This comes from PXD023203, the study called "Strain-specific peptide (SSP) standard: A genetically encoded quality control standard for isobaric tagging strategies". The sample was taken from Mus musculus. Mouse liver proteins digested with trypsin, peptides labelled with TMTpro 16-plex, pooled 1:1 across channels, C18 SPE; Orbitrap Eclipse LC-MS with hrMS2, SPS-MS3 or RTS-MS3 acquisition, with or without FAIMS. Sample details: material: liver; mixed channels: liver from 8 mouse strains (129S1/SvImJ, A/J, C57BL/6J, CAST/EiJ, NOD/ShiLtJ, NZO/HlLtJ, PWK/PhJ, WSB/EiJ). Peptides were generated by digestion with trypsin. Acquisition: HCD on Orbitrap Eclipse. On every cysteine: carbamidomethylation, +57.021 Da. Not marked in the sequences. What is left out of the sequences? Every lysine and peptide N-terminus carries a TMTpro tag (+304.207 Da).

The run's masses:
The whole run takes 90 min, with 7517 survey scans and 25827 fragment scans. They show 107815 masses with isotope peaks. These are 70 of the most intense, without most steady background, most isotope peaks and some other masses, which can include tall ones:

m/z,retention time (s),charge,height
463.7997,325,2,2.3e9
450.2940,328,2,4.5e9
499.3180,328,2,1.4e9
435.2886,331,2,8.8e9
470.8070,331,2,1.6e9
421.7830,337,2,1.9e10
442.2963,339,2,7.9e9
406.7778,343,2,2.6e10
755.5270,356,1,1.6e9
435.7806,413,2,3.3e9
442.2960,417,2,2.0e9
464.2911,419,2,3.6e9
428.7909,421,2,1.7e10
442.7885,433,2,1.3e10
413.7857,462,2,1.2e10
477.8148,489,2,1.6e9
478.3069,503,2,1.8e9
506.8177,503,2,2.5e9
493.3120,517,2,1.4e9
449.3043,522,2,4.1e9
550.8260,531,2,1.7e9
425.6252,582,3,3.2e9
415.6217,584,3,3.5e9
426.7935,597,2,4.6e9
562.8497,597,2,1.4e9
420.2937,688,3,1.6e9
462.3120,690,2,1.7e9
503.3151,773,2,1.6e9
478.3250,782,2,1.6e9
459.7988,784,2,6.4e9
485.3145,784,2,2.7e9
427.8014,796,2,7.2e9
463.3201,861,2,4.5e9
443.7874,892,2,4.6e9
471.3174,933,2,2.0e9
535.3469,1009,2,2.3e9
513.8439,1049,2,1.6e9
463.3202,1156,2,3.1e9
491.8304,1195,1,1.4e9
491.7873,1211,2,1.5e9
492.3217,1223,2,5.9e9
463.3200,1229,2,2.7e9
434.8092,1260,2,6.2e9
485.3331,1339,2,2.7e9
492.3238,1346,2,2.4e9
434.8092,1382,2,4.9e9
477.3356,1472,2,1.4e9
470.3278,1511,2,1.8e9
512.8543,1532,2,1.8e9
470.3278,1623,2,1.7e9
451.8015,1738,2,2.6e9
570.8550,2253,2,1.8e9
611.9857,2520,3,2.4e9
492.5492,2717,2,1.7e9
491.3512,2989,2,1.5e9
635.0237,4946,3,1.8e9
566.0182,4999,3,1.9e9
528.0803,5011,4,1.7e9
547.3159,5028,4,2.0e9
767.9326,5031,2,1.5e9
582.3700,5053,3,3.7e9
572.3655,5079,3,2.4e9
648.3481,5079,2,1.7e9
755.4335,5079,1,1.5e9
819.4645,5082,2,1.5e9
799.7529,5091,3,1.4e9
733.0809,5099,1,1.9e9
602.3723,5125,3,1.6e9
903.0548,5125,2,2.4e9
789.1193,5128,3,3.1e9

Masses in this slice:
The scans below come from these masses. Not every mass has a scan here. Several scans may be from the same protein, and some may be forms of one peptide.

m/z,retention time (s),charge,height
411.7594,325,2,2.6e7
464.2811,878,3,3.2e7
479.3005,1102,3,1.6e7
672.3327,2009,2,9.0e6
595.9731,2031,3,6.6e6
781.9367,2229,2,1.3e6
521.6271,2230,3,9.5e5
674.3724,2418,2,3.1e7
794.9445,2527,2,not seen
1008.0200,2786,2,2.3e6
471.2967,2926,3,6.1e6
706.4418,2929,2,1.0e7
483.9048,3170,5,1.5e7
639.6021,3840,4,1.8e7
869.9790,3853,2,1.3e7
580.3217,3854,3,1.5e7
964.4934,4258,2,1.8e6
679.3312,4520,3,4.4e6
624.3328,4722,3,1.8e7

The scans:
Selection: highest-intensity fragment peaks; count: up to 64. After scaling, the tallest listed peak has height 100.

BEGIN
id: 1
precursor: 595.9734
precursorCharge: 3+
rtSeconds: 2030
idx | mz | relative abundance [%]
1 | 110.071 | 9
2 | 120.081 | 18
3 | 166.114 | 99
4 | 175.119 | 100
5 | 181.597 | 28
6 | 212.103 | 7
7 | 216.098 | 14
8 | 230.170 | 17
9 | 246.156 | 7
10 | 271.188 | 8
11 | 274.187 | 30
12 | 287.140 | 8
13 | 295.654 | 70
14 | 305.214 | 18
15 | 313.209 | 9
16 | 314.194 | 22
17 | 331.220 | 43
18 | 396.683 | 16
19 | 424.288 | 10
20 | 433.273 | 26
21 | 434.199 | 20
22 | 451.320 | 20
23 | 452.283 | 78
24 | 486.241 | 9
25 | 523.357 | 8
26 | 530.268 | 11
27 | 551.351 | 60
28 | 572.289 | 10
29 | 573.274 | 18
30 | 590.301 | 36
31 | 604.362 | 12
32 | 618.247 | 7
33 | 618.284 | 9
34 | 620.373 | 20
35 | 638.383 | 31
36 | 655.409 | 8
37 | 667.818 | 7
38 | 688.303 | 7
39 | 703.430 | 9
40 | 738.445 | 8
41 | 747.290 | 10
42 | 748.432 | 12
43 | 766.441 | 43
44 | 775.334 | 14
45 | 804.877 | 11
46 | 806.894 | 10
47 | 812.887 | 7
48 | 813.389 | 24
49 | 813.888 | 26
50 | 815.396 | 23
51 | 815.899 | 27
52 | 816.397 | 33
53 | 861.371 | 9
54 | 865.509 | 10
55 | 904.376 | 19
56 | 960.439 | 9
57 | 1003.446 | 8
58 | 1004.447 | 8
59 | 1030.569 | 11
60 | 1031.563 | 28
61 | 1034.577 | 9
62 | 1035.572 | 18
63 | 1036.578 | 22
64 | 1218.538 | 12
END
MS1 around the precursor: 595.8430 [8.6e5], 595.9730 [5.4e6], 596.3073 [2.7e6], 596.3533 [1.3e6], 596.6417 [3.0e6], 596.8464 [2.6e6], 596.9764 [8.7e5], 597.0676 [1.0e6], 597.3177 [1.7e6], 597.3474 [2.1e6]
Fragment matches: 120.08 imm(F), 166.11 y2^2+, 175.12 y1, 216.10 int. SQ, 287.14 y5-17^2+, 295.65 y5^2+, 305.21 intact tag, 313.21 y2-18, 314.19 y2-17, 331.22 y2, 396.68 y7^2+, 424.29 a1, 452.28 b1, 486.24 y4-17, 523.36 a2, 551.35 b2, 572.29 y5-18, 573.27 y5-17, 590.30 y5, 618.28 y11^2+, 620.37 b3-18, 638.38 b3, 667.82 y12^2+, 688.30 y6-17, 738.45 a4, 748.43 b4-18, 766.44 b4, 775.33 y7-17, 865.51 b5, 904.38 y8-17, 1003.45 y9-17, 1004.45 y9-17 M+1, 1218.54 y11-17
Peptide: FVSQVESDSGDRR [99%]
Protein: Hexokinase-4 (Gck, P52792)

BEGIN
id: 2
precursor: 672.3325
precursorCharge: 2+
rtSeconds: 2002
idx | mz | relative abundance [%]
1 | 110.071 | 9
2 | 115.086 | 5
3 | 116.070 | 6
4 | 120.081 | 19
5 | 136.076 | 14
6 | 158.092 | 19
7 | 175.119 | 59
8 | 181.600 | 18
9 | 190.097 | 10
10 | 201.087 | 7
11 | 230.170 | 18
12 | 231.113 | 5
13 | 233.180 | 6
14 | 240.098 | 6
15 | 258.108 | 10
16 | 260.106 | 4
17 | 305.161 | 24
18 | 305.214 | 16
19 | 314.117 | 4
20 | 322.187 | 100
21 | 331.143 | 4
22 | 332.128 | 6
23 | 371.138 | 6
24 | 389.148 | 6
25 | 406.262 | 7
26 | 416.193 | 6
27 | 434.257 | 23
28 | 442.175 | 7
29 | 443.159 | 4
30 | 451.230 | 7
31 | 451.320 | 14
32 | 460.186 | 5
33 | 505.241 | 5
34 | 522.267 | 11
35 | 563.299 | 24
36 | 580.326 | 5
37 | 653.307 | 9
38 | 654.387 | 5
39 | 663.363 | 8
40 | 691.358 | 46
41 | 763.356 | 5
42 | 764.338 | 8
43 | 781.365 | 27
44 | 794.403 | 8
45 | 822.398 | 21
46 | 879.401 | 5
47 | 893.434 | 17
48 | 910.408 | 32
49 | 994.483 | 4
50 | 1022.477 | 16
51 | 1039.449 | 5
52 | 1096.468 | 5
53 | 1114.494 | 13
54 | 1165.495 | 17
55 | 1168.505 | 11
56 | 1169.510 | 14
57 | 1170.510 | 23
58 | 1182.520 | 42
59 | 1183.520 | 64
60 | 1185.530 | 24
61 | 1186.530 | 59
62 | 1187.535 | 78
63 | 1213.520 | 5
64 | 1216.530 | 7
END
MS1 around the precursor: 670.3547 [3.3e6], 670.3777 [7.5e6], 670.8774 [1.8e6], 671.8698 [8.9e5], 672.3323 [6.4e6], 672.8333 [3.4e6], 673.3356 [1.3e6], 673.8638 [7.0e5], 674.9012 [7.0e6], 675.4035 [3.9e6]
Fragment matches: 120.08 imm(F), 158.09 y1-17, 175.12 y1, 201.09 int. AE, 240.10 int. EQ-18, 258.11 int. EQ, 260.11 int. QM, 305.16 y2-17, 305.21 intact tag, 314.12 int. MAE-18, 322.19 y2, 331.14 int. QMA, 332.13 int. MAE, 371.14 int. EQM-18, 389.15 int. EQM, 406.26 a1, 434.26 b1, 451.23 y3, 460.19 int. EQMA, 505.24 y4-17, 522.27 y4, 563.30 b2, 653.31 y5, 663.36 a3, 691.36 b3, 763.36 y6-18, 764.34 y6-17, 781.37 y6, 794.40 a4, 822.40 b4, 893.43 b5, 910.41 y7, 994.48 a6, 1022.48 b6
Peptide: EEQMAEFR [99%]
Protein: Tryptophan 2,3-dioxygenase (Tdo2, P48776)

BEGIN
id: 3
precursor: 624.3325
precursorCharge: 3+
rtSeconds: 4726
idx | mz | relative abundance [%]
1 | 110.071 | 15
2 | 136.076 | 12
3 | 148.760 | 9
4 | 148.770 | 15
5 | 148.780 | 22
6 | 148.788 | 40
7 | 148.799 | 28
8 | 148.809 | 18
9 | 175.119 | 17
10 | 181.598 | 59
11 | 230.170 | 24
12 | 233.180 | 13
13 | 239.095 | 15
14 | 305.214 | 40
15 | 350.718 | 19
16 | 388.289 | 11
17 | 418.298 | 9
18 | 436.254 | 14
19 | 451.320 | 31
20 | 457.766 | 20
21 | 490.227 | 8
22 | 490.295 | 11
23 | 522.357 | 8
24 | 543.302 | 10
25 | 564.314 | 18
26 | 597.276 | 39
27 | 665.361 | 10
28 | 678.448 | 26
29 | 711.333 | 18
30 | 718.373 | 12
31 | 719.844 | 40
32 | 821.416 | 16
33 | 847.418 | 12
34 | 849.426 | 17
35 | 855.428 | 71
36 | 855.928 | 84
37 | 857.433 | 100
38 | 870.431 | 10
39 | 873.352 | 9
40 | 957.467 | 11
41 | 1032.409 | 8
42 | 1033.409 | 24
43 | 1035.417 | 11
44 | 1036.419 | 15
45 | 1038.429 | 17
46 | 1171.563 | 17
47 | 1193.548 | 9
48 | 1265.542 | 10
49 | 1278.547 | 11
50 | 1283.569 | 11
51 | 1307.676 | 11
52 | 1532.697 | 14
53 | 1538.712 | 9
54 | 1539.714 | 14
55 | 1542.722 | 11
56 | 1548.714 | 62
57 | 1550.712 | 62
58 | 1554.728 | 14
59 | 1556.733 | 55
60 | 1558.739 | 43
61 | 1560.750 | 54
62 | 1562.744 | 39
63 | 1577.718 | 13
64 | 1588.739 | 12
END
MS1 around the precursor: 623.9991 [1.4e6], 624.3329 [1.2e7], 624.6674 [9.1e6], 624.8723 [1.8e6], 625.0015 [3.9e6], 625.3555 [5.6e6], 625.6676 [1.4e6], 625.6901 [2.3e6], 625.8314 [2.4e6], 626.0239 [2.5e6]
Fragment matches: 136.08 imm(Y), 305.21 intact tag, 436.25 b1, 451.32 y1, 457.77 y5^2+, 564.31 b2, 665.36 b3, 678.45 y3, 718.37 y9^2+, 957.47 b5, 1193.55 b7, 1307.68 y8
Peptide: MQTYEVDLNK + a sodium ion in place of a proton (+21.982 Da) (site open) [40%]; another sequence or form [60%]
Protein: Succinate dehydrogenase [ubiquinone] iron-sulfur subunit, mitochondrial (Sdhb, Q9CQA3), if the peptide is right

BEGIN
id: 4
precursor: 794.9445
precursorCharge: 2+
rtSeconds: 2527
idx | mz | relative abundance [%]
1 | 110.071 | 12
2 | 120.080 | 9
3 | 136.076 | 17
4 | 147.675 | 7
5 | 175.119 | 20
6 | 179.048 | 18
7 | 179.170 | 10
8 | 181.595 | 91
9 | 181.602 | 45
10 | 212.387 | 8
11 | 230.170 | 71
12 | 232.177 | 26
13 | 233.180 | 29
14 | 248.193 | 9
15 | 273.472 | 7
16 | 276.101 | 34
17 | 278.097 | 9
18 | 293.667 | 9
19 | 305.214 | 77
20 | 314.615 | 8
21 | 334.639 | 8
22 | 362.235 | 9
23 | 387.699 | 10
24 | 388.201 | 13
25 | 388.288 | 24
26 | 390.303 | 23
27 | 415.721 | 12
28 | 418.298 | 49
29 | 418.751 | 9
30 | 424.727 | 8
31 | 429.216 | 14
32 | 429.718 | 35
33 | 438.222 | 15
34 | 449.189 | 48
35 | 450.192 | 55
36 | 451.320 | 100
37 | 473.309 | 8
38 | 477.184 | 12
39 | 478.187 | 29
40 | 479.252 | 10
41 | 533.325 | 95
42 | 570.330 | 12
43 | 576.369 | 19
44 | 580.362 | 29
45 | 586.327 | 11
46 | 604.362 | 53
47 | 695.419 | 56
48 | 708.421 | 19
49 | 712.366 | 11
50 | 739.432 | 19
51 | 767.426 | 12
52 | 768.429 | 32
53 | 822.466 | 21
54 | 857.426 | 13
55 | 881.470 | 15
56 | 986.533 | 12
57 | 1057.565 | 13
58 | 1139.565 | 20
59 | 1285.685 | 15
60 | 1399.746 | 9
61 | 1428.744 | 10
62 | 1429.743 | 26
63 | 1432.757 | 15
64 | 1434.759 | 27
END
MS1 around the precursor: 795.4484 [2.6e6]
Fragment matches: 136.08 imm(Y), 305.21 intact tag, 390.30 a1, 418.30 b1, 451.32 y1, 533.33 b2, 576.37 a3, 580.36 y2, 604.36 b3, 708.42 y3, 739.43 a4, 767.43 b4, 822.47 y4, 881.47 b5
Peptide: LDAYNQEK [99%]
Protein: Farnesyl pyrophosphate synthase (Fdps, Q920E5)

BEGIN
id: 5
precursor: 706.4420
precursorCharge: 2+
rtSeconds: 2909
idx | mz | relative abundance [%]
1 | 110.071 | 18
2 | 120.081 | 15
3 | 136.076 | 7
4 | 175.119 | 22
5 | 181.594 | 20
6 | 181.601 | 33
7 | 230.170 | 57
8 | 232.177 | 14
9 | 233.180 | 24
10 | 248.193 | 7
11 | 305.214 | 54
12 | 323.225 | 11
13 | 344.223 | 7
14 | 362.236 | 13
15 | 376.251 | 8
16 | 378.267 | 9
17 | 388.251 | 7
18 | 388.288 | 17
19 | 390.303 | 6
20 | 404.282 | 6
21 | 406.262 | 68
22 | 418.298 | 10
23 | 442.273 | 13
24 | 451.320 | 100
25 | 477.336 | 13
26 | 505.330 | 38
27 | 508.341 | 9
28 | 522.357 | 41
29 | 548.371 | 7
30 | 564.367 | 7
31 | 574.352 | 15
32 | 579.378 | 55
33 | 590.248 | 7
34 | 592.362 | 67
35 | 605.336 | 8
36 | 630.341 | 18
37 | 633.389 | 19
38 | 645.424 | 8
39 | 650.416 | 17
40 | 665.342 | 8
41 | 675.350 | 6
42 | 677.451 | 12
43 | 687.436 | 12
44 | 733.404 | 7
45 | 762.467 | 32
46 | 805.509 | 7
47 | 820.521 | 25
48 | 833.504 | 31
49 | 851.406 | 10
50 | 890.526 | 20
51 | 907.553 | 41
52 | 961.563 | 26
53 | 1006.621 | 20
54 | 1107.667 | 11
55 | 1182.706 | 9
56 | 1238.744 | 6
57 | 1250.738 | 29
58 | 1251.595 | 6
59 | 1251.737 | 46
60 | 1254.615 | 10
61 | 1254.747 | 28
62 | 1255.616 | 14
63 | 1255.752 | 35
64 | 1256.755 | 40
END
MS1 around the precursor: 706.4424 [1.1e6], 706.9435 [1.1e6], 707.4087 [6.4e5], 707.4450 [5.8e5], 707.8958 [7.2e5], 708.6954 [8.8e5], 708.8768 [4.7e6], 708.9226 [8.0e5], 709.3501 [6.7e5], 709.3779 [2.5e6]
Fragment matches: 305.21 intact tag, 378.27 a1, 406.26 b1, 451.32 y1, 477.34 a2, 505.33 b2, 522.36 y2, 564.37 a3, 574.35 b3-18, 579.38 y3, 592.36 b3, 633.39 y4-17, 650.42 y4, 687.44 b4-18, 762.47 b5, 805.51 a6, 820.52 y6, 833.50 b6, 890.53 b7, 907.55 y7, 961.56 b8, 1006.62 y8
Peptide: TVSLGAGAK [99%]
Protein: Nucleophosmin (Npm1, Q61937)

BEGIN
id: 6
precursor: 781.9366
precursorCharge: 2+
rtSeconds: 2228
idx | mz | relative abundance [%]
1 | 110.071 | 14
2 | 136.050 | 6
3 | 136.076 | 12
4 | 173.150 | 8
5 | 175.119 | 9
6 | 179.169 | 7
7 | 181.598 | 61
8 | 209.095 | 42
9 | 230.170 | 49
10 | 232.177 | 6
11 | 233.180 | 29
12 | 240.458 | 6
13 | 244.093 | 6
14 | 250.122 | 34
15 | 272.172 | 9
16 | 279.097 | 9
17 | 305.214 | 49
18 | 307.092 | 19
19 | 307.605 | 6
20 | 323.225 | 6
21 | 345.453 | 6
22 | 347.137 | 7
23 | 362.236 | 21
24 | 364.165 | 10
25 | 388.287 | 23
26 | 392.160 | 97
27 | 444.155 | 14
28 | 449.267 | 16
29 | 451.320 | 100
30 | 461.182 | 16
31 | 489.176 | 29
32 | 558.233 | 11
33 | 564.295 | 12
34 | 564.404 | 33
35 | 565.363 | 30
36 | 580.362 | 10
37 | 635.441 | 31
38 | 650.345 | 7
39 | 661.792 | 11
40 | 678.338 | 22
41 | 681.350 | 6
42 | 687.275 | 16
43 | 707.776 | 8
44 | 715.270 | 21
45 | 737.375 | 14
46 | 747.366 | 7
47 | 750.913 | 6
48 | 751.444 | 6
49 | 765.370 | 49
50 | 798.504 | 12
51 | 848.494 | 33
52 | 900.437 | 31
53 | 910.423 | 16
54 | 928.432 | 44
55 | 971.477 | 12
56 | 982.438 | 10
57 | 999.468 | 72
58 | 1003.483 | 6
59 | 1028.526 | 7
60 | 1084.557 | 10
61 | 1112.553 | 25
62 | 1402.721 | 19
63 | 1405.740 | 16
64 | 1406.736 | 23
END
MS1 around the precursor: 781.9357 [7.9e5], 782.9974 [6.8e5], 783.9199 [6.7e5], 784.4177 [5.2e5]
Fragment matches: 136.08 imm(Y), 305.21 intact tag, 362.24 b1, 449.27 b2, 451.32 y1, 564.30 b3, 564.40 y2, 635.44 y3, 650.35 a4, 678.34 b4, 737.38 a5, 747.37 b5-18, 765.37 b5, 798.50 y4, 900.44 a6, 910.42 b6-18, 928.43 b6, 971.48 a7, 982.44 b7-17, 999.47 b7, 1084.56 a8, 1112.55 b8
Peptide: GSS(fo)NSYAIK [85%]; another sequence or form [15%]
Protein: Small ribosomal subunit protein uS7 (Rps5, P97461)

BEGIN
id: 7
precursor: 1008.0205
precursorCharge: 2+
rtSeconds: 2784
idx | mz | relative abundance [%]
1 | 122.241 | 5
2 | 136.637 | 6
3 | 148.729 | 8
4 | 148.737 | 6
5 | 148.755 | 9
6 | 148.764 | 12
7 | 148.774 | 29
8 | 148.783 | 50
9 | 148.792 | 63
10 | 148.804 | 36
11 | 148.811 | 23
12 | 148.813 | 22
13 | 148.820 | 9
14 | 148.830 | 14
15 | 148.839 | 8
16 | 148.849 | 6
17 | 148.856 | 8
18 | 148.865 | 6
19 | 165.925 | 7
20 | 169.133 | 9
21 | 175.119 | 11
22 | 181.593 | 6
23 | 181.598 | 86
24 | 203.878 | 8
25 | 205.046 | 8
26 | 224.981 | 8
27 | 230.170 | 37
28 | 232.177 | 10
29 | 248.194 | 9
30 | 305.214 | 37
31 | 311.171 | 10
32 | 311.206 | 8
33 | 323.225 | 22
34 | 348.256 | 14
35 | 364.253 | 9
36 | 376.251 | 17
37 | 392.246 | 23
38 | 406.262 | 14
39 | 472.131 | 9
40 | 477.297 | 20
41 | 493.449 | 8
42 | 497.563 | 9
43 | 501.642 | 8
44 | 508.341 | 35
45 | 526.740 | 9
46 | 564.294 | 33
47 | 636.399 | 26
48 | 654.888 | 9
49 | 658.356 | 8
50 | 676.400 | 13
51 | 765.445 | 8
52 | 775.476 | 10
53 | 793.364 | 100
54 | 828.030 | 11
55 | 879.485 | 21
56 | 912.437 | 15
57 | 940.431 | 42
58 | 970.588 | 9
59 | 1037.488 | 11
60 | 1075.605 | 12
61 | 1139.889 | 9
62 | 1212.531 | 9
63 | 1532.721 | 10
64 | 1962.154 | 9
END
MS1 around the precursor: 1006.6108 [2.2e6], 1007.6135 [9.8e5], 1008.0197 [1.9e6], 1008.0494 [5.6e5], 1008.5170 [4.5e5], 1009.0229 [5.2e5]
Fragment matches: 305.21 intact tag, 311.17 int. PVN, 364.25 a1, 392.25 b1, 508.34 y2, 564.29 b3, 636.40 y3, 765.45 y4, 793.36 b5, 879.49 y5, 912.44 a6, 940.43 b6, 1037.49 b7, 1075.61 y7
Peptide: SGDNDFPVNEQGK [99%]
Protein: Aldo-keto reductase family 1 member C13 (Akr1c13, Q8VC28)

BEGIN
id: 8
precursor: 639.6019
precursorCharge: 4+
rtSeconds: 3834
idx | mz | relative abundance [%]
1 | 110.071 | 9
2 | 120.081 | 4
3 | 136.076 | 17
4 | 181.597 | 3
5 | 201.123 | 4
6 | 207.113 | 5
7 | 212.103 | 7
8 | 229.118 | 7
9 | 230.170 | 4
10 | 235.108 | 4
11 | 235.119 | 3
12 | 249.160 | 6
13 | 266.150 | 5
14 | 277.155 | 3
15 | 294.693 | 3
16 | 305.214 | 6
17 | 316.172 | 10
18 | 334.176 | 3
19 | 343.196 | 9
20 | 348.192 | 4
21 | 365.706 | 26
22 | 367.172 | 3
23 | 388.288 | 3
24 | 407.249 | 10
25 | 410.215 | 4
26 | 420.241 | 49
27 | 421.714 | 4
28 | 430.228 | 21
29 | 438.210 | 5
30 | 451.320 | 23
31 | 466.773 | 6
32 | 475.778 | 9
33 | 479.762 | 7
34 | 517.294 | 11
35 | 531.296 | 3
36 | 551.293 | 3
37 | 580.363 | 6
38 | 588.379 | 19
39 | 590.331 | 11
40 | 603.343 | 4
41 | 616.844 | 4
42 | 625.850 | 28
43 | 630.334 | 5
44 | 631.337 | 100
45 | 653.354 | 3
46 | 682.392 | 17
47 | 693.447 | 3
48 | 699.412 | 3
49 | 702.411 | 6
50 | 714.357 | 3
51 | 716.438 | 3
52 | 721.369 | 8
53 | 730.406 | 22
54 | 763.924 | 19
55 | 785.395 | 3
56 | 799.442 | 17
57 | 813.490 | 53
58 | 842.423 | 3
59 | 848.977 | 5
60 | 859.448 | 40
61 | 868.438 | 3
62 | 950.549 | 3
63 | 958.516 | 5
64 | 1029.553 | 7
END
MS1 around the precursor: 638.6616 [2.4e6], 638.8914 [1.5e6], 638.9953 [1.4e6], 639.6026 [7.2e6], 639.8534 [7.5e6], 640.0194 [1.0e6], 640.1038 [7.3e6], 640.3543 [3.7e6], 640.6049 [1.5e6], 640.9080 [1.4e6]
Fragment matches: 110.07 imm(H), 136.08 imm(Y), 201.12 int. VE-28, 207.11 int. AY-28, 212.10 int. PN, 229.12 int. VE, 235.11 int. AY, 235.12 int. HP, 249.16 int. YI-28, 277.16 int. YI, 294.69 y2^2+, 305.21 intact tag, 334.18 int. VAY, 348.19 int. AYI, 367.17 int. TQH, 407.25 y4^2+, 420.24 b1, 438.21 int. ATQH, 451.32 y1, 475.78 y5^2+, 517.29 b2, 531.30 y6-17^2+, 588.38 y2, 590.33 y7^2+, 603.34 a3, 616.84 y8-18^2+, 625.85 y8^2+, 631.34 b3, 682.39 y9^2+, 699.41 y3-17, 702.41 a4, 716.44 y3, 730.41 b4, 763.92 y10^2+, 799.44 y11^2+, 813.49 y4, 842.42 b5-17, 848.98 y12^2+, 859.45 b5, 950.55 y5, 958.52 b6, 1029.55 b7
Peptide: DPNVEVAYIATQHPQHK [99%]
Protein: Trans-1,2-dihydrobenzene-1,2-diol dehydrogenase (Dhdh, Q9DBB8)

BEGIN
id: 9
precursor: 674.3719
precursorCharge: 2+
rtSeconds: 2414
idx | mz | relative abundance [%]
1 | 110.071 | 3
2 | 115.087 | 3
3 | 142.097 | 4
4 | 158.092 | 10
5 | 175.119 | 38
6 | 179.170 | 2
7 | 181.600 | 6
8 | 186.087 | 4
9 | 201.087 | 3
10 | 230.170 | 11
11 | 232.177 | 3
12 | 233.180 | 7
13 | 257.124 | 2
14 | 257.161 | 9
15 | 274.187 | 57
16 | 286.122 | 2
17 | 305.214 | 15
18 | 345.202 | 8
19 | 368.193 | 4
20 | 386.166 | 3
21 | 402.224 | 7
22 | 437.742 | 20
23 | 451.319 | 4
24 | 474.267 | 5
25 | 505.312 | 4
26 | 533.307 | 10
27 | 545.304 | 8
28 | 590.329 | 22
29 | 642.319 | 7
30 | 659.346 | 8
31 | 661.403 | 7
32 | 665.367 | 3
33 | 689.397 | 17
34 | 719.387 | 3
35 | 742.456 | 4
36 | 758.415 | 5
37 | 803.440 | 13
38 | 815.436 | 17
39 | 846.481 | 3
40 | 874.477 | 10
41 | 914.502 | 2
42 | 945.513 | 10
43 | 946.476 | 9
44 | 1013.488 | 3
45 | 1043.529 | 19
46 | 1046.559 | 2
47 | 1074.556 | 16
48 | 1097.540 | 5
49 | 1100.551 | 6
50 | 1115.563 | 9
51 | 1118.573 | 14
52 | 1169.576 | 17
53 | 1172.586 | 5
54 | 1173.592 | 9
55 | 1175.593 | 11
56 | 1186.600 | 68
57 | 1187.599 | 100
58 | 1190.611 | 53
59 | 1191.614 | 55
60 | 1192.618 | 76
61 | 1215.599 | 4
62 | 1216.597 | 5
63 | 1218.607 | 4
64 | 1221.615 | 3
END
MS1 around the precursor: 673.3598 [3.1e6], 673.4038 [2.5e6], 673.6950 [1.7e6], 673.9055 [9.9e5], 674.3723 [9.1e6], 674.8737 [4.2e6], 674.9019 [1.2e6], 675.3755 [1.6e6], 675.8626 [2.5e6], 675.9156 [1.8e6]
Fragment matches: 158.09 y1-17, 175.12 y1, 257.12 int. NAA, 257.16 y2-17, 274.19 y2, 305.21 intact tag, 386.17 int. NAAE, 474.27 y4, 505.31 a2, 533.31 b2, 545.30 y5, 590.33 b3, 642.32 y6-17, 659.35 y6, 661.40 a4, 665.37 precursor-18^2+, 689.40 b4, 758.42 y7, 803.44 b5, 815.44 y8, 846.48 a6, 874.48 b6, 945.51 b7, 946.48 y9, 1046.56 a8, 1074.56 b8
Peptide: PMGVNAAEVR [99%]
Protein: Trans-1,2-dihydrobenzene-1,2-diol dehydrogenase (Dhdh, Q9DBB8)

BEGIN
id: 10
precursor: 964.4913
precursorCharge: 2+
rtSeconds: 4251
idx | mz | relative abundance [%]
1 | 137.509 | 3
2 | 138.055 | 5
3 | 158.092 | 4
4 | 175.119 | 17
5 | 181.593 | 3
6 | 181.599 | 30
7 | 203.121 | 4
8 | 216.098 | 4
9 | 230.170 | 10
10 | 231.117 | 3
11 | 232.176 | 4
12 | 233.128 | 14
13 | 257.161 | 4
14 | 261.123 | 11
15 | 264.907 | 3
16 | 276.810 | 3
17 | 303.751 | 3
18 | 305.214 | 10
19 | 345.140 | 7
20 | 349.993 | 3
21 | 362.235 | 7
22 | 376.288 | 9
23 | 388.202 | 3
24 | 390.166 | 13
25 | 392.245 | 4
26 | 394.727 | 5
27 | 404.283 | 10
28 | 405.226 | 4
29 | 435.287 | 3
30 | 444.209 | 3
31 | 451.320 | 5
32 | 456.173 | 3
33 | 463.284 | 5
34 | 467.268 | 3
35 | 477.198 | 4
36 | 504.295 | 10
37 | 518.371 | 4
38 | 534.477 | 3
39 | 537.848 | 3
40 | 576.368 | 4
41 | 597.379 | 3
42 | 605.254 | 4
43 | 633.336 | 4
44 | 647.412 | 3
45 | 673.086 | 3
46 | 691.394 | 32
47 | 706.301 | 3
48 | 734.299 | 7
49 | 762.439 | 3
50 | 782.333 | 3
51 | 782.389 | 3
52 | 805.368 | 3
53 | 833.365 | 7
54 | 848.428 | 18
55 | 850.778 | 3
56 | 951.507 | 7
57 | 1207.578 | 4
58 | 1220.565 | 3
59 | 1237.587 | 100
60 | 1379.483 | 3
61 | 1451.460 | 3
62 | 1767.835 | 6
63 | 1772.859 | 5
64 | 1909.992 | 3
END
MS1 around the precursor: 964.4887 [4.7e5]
Fragment matches: 158.09 y1-17, 175.12 y1, 203.12 int. VM-28, 216.10 int. SQ, 231.12 int. VM, 233.13 int. PY-28, 257.16 y2-17, 261.12 int. PY, 305.21 intact tag, 345.14 int. ESQ, 362.24 b1, 388.20 y3-17, 390.17 int. PYE, 405.23 y3, 435.29 a2, 444.21 int. SQEV, 463.28 b2, 477.20 int. PYES, 504.30 y4, 576.37 b3, 605.25 int. PYESQ, 633.34 y5, 691.39 b4, 734.30 int. PYESQE, 848.43 y7, 951.51 b6, 1220.57 y10-17, 1237.59 y10
Peptide: GTLDPYESQEVMVR [99%]
Protein: Platelet-activating factor acetylhydrolase 2, cytoplasmic (Pafah2, Q8VDG7)

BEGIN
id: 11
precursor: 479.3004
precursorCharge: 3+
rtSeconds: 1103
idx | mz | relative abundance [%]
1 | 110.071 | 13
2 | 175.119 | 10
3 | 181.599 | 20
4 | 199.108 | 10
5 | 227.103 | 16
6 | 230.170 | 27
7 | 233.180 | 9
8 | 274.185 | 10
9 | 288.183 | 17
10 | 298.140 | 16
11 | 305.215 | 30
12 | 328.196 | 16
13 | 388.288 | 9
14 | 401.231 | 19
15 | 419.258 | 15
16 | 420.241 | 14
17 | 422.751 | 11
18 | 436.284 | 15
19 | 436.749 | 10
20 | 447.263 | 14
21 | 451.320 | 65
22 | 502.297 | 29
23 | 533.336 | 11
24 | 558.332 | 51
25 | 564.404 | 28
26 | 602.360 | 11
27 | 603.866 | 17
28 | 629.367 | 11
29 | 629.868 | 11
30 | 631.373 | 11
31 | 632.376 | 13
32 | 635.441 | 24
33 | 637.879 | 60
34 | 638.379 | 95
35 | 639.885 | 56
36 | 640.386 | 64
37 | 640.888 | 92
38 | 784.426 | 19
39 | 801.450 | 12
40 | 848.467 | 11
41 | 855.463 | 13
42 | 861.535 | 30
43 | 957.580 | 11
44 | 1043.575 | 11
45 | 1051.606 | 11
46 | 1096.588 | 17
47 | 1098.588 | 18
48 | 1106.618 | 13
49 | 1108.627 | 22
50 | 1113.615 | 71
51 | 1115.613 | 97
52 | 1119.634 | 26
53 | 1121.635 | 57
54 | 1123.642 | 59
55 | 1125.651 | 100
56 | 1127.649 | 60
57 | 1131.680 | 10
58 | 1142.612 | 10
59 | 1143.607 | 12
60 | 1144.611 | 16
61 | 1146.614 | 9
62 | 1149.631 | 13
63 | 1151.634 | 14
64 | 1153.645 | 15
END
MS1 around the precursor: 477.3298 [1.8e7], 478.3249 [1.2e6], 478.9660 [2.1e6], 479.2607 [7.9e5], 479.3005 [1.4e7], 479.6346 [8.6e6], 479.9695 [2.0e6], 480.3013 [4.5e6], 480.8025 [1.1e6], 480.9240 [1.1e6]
Fragment matches: 288.18 b2^2+, 305.22 intact tag, 328.20 b3-17^2+, 401.23 b4^2+, 419.26 b1, 436.75 b5^2+, 451.32 y1, 558.33 b2-17, 564.40 y2, 635.44 y3, 784.43 b4-17, 801.45 b4, 855.46 b5-17, 861.54 y5
Peptide: NRPEALK [99%]
Protein: Methionine-R-sulfoxide reductase B1 (Msrb1, Q9JLC3)

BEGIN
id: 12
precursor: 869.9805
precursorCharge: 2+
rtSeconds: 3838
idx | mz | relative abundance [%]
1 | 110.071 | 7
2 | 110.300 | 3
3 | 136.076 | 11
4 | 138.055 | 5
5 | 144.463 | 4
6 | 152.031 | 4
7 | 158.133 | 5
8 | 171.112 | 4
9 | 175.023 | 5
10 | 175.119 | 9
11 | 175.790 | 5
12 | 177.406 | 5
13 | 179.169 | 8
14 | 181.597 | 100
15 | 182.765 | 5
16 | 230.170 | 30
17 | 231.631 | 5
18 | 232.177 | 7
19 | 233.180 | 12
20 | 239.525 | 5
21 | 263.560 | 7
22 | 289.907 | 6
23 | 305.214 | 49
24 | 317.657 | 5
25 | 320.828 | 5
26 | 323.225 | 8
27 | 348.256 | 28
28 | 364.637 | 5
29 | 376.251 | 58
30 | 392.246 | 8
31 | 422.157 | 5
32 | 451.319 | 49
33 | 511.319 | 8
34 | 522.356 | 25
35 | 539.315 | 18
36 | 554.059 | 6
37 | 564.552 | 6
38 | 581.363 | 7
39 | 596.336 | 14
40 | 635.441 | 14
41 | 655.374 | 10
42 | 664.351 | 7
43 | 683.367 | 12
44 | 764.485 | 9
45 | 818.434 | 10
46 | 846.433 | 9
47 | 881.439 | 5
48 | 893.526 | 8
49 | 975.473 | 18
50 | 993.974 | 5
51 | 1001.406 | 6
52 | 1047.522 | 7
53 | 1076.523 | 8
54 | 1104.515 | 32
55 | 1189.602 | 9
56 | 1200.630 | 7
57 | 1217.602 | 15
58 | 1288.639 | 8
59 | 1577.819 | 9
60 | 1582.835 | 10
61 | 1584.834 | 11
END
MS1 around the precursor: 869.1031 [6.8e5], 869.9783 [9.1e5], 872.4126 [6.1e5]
Fragment matches: 136.08 imm(Y), 305.21 intact tag, 348.26 a1, 376.25 b1, 422.16 int. YEE, 451.32 y1, 511.32 a2, 522.36 y2, 539.32 b2, 596.34 b3, 635.44 y3, 655.37 a4, 683.37 b4, 764.49 y4, 818.43 a5, 846.43 b5, 893.53 y5, 975.47 b6, 1076.52 a7, 1104.52 b7, 1189.60 a8, 1217.60 b8, 1288.64 b9
Peptide: AYGSYEELAK [99%]
Protein: Trans-1,2-dihydrobenzene-1,2-diol dehydrogenase (Dhdh, Q9DBB8)

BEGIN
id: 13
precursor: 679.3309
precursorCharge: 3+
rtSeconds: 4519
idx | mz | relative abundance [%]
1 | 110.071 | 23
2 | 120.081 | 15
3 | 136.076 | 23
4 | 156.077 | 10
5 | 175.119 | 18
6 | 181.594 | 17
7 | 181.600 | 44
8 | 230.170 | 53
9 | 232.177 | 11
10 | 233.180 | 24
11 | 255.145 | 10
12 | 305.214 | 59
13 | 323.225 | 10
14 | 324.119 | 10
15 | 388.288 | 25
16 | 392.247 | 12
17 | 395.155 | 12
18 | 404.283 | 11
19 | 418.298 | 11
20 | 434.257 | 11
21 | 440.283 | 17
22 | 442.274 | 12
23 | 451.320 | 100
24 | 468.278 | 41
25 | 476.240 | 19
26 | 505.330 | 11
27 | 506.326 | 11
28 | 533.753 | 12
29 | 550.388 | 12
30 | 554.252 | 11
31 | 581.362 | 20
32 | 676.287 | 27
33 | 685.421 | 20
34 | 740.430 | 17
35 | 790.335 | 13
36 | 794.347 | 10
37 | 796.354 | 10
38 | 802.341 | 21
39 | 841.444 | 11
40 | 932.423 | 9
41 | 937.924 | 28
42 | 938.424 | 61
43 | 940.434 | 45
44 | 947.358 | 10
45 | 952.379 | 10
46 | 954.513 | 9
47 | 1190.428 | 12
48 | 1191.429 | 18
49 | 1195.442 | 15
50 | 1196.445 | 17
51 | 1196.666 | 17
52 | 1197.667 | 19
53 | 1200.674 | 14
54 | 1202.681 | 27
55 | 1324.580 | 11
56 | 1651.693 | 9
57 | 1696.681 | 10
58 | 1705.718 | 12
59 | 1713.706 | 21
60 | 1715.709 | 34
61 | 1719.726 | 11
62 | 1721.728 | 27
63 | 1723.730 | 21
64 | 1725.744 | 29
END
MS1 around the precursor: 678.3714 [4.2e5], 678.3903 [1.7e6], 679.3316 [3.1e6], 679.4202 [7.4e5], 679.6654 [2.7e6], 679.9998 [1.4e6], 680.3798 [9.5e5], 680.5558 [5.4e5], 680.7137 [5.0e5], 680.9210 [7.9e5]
Fragment matches: 136.08 imm(Y), 305.21 intact tag, 440.28 a1, 451.32 y1, 468.28 b1, 476.24 y5^2+, 533.75 y6^2+, 581.36 b2, 685.42 y3, 841.44 b4, 1324.58 y8
Peptide: YLMEEDEDAYK + a sodium ion in place of a proton (+21.982 Da) (site open) [90%]
Protein: Large ribosomal subunit protein uL18 (Rpl5, P47962)

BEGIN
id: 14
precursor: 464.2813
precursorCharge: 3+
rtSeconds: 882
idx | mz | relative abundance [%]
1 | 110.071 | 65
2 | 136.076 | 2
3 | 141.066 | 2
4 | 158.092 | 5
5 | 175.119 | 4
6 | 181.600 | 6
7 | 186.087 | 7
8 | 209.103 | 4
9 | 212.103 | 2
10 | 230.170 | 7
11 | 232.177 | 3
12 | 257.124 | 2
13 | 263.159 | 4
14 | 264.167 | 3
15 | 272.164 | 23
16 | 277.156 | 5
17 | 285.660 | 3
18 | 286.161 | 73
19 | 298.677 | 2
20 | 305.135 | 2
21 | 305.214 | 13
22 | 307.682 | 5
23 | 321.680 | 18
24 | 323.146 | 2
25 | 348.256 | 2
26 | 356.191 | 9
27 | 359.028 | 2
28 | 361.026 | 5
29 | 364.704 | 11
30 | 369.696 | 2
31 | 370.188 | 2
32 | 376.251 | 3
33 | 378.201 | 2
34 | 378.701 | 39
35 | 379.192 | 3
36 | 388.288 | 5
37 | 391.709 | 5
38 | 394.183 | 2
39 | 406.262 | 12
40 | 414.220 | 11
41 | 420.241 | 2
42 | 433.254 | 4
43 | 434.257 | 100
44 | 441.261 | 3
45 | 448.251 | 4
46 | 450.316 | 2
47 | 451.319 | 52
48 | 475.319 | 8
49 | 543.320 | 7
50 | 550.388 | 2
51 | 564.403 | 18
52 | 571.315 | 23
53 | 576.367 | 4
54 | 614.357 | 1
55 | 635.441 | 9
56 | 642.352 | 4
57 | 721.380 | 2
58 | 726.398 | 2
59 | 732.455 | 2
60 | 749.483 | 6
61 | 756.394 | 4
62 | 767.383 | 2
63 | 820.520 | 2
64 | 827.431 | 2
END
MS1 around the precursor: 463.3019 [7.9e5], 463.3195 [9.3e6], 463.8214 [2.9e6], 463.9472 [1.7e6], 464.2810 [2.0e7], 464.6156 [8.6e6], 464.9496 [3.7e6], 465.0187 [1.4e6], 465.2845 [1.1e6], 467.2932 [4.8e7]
Fragment matches: 110.07 imm(H), 158.09 int. AN-28, 186.09 int. AN, 209.10 int. HA, 257.12 int. ANA, 277.16 b2-18^2+, 286.16 b2^2+, 305.21 intact tag, 321.68 b3^2+, 323.15 int. HAN, 369.70 b4-18^2+, 370.19 b4-17^2+, 378.70 b4^2+, 394.18 int. HANA, 406.26 a1, 414.22 b5^2+, 434.26 b1, 451.32 y1, 543.32 a2, 564.40 y2, 571.32 b2, 614.36 a3, 635.44 y3, 642.35 b3, 732.46 y4-17, 749.48 y4, 756.39 b4, 820.52 y5, 827.43 b5
Peptide: EHANALK [99%]
Protein: Farnesyl pyrophosphate synthase (Fdps, Q920E5)

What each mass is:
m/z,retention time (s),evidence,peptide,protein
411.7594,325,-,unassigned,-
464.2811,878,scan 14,EHANALK,Fdps
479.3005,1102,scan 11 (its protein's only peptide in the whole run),NRPEALK,Msrb1 (rests on one peptide)
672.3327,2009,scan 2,EEQMAEFR,Tdo2
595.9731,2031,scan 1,FVSQVESDSGDRR,Gck
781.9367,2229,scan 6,GSS(fo)NSYAIK,Rps5
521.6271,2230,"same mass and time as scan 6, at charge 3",GSS(fo)NSYAIK,Rps5
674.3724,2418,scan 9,PMGVNAAEVR,Dhdh
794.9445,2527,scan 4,LDAYNQEK,Fdps
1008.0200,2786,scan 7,SGDNDFPVNEQGK,Akr1c13
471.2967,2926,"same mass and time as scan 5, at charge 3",TVSLGAGAK,Npm1
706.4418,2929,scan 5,TVSLGAGAK,Npm1
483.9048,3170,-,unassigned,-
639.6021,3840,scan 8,DPNVEVAYIATQHPQHK,Dhdh
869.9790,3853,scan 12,AYGSYEELAK,Dhdh
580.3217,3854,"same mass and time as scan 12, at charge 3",AYGSYEELAK,Dhdh
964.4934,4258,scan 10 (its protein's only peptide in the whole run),GTLDPYESQEVMVR,Pafah2 (rests on one peptide)
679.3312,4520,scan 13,"YLMEEDEDAYK, carrying a sodium ion in place of a proton (+21.982 Da) at an undetermined site",Rpl5
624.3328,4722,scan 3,MQTYEVDLNK with a sodium ion in place of a proton (+21.982 Da); the site is not settled (only a guess),"Sdhb, if the peptide is right"

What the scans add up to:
- Scans 4 and 14: 2 peptides of Farnesyl pyrophosphate synthase (Fdps, Q920E5). These scans cover residues 7-14 and 224-230 of its 353 residues.
- Scans 8, 9 and 12: 3 peptides of Trans-1,2-dihydrobenzene-1,2-diol dehydrogenase (Dhdh, Q9DBB8). These scans cover residues 54-80 and 98-107 of its 333 residues.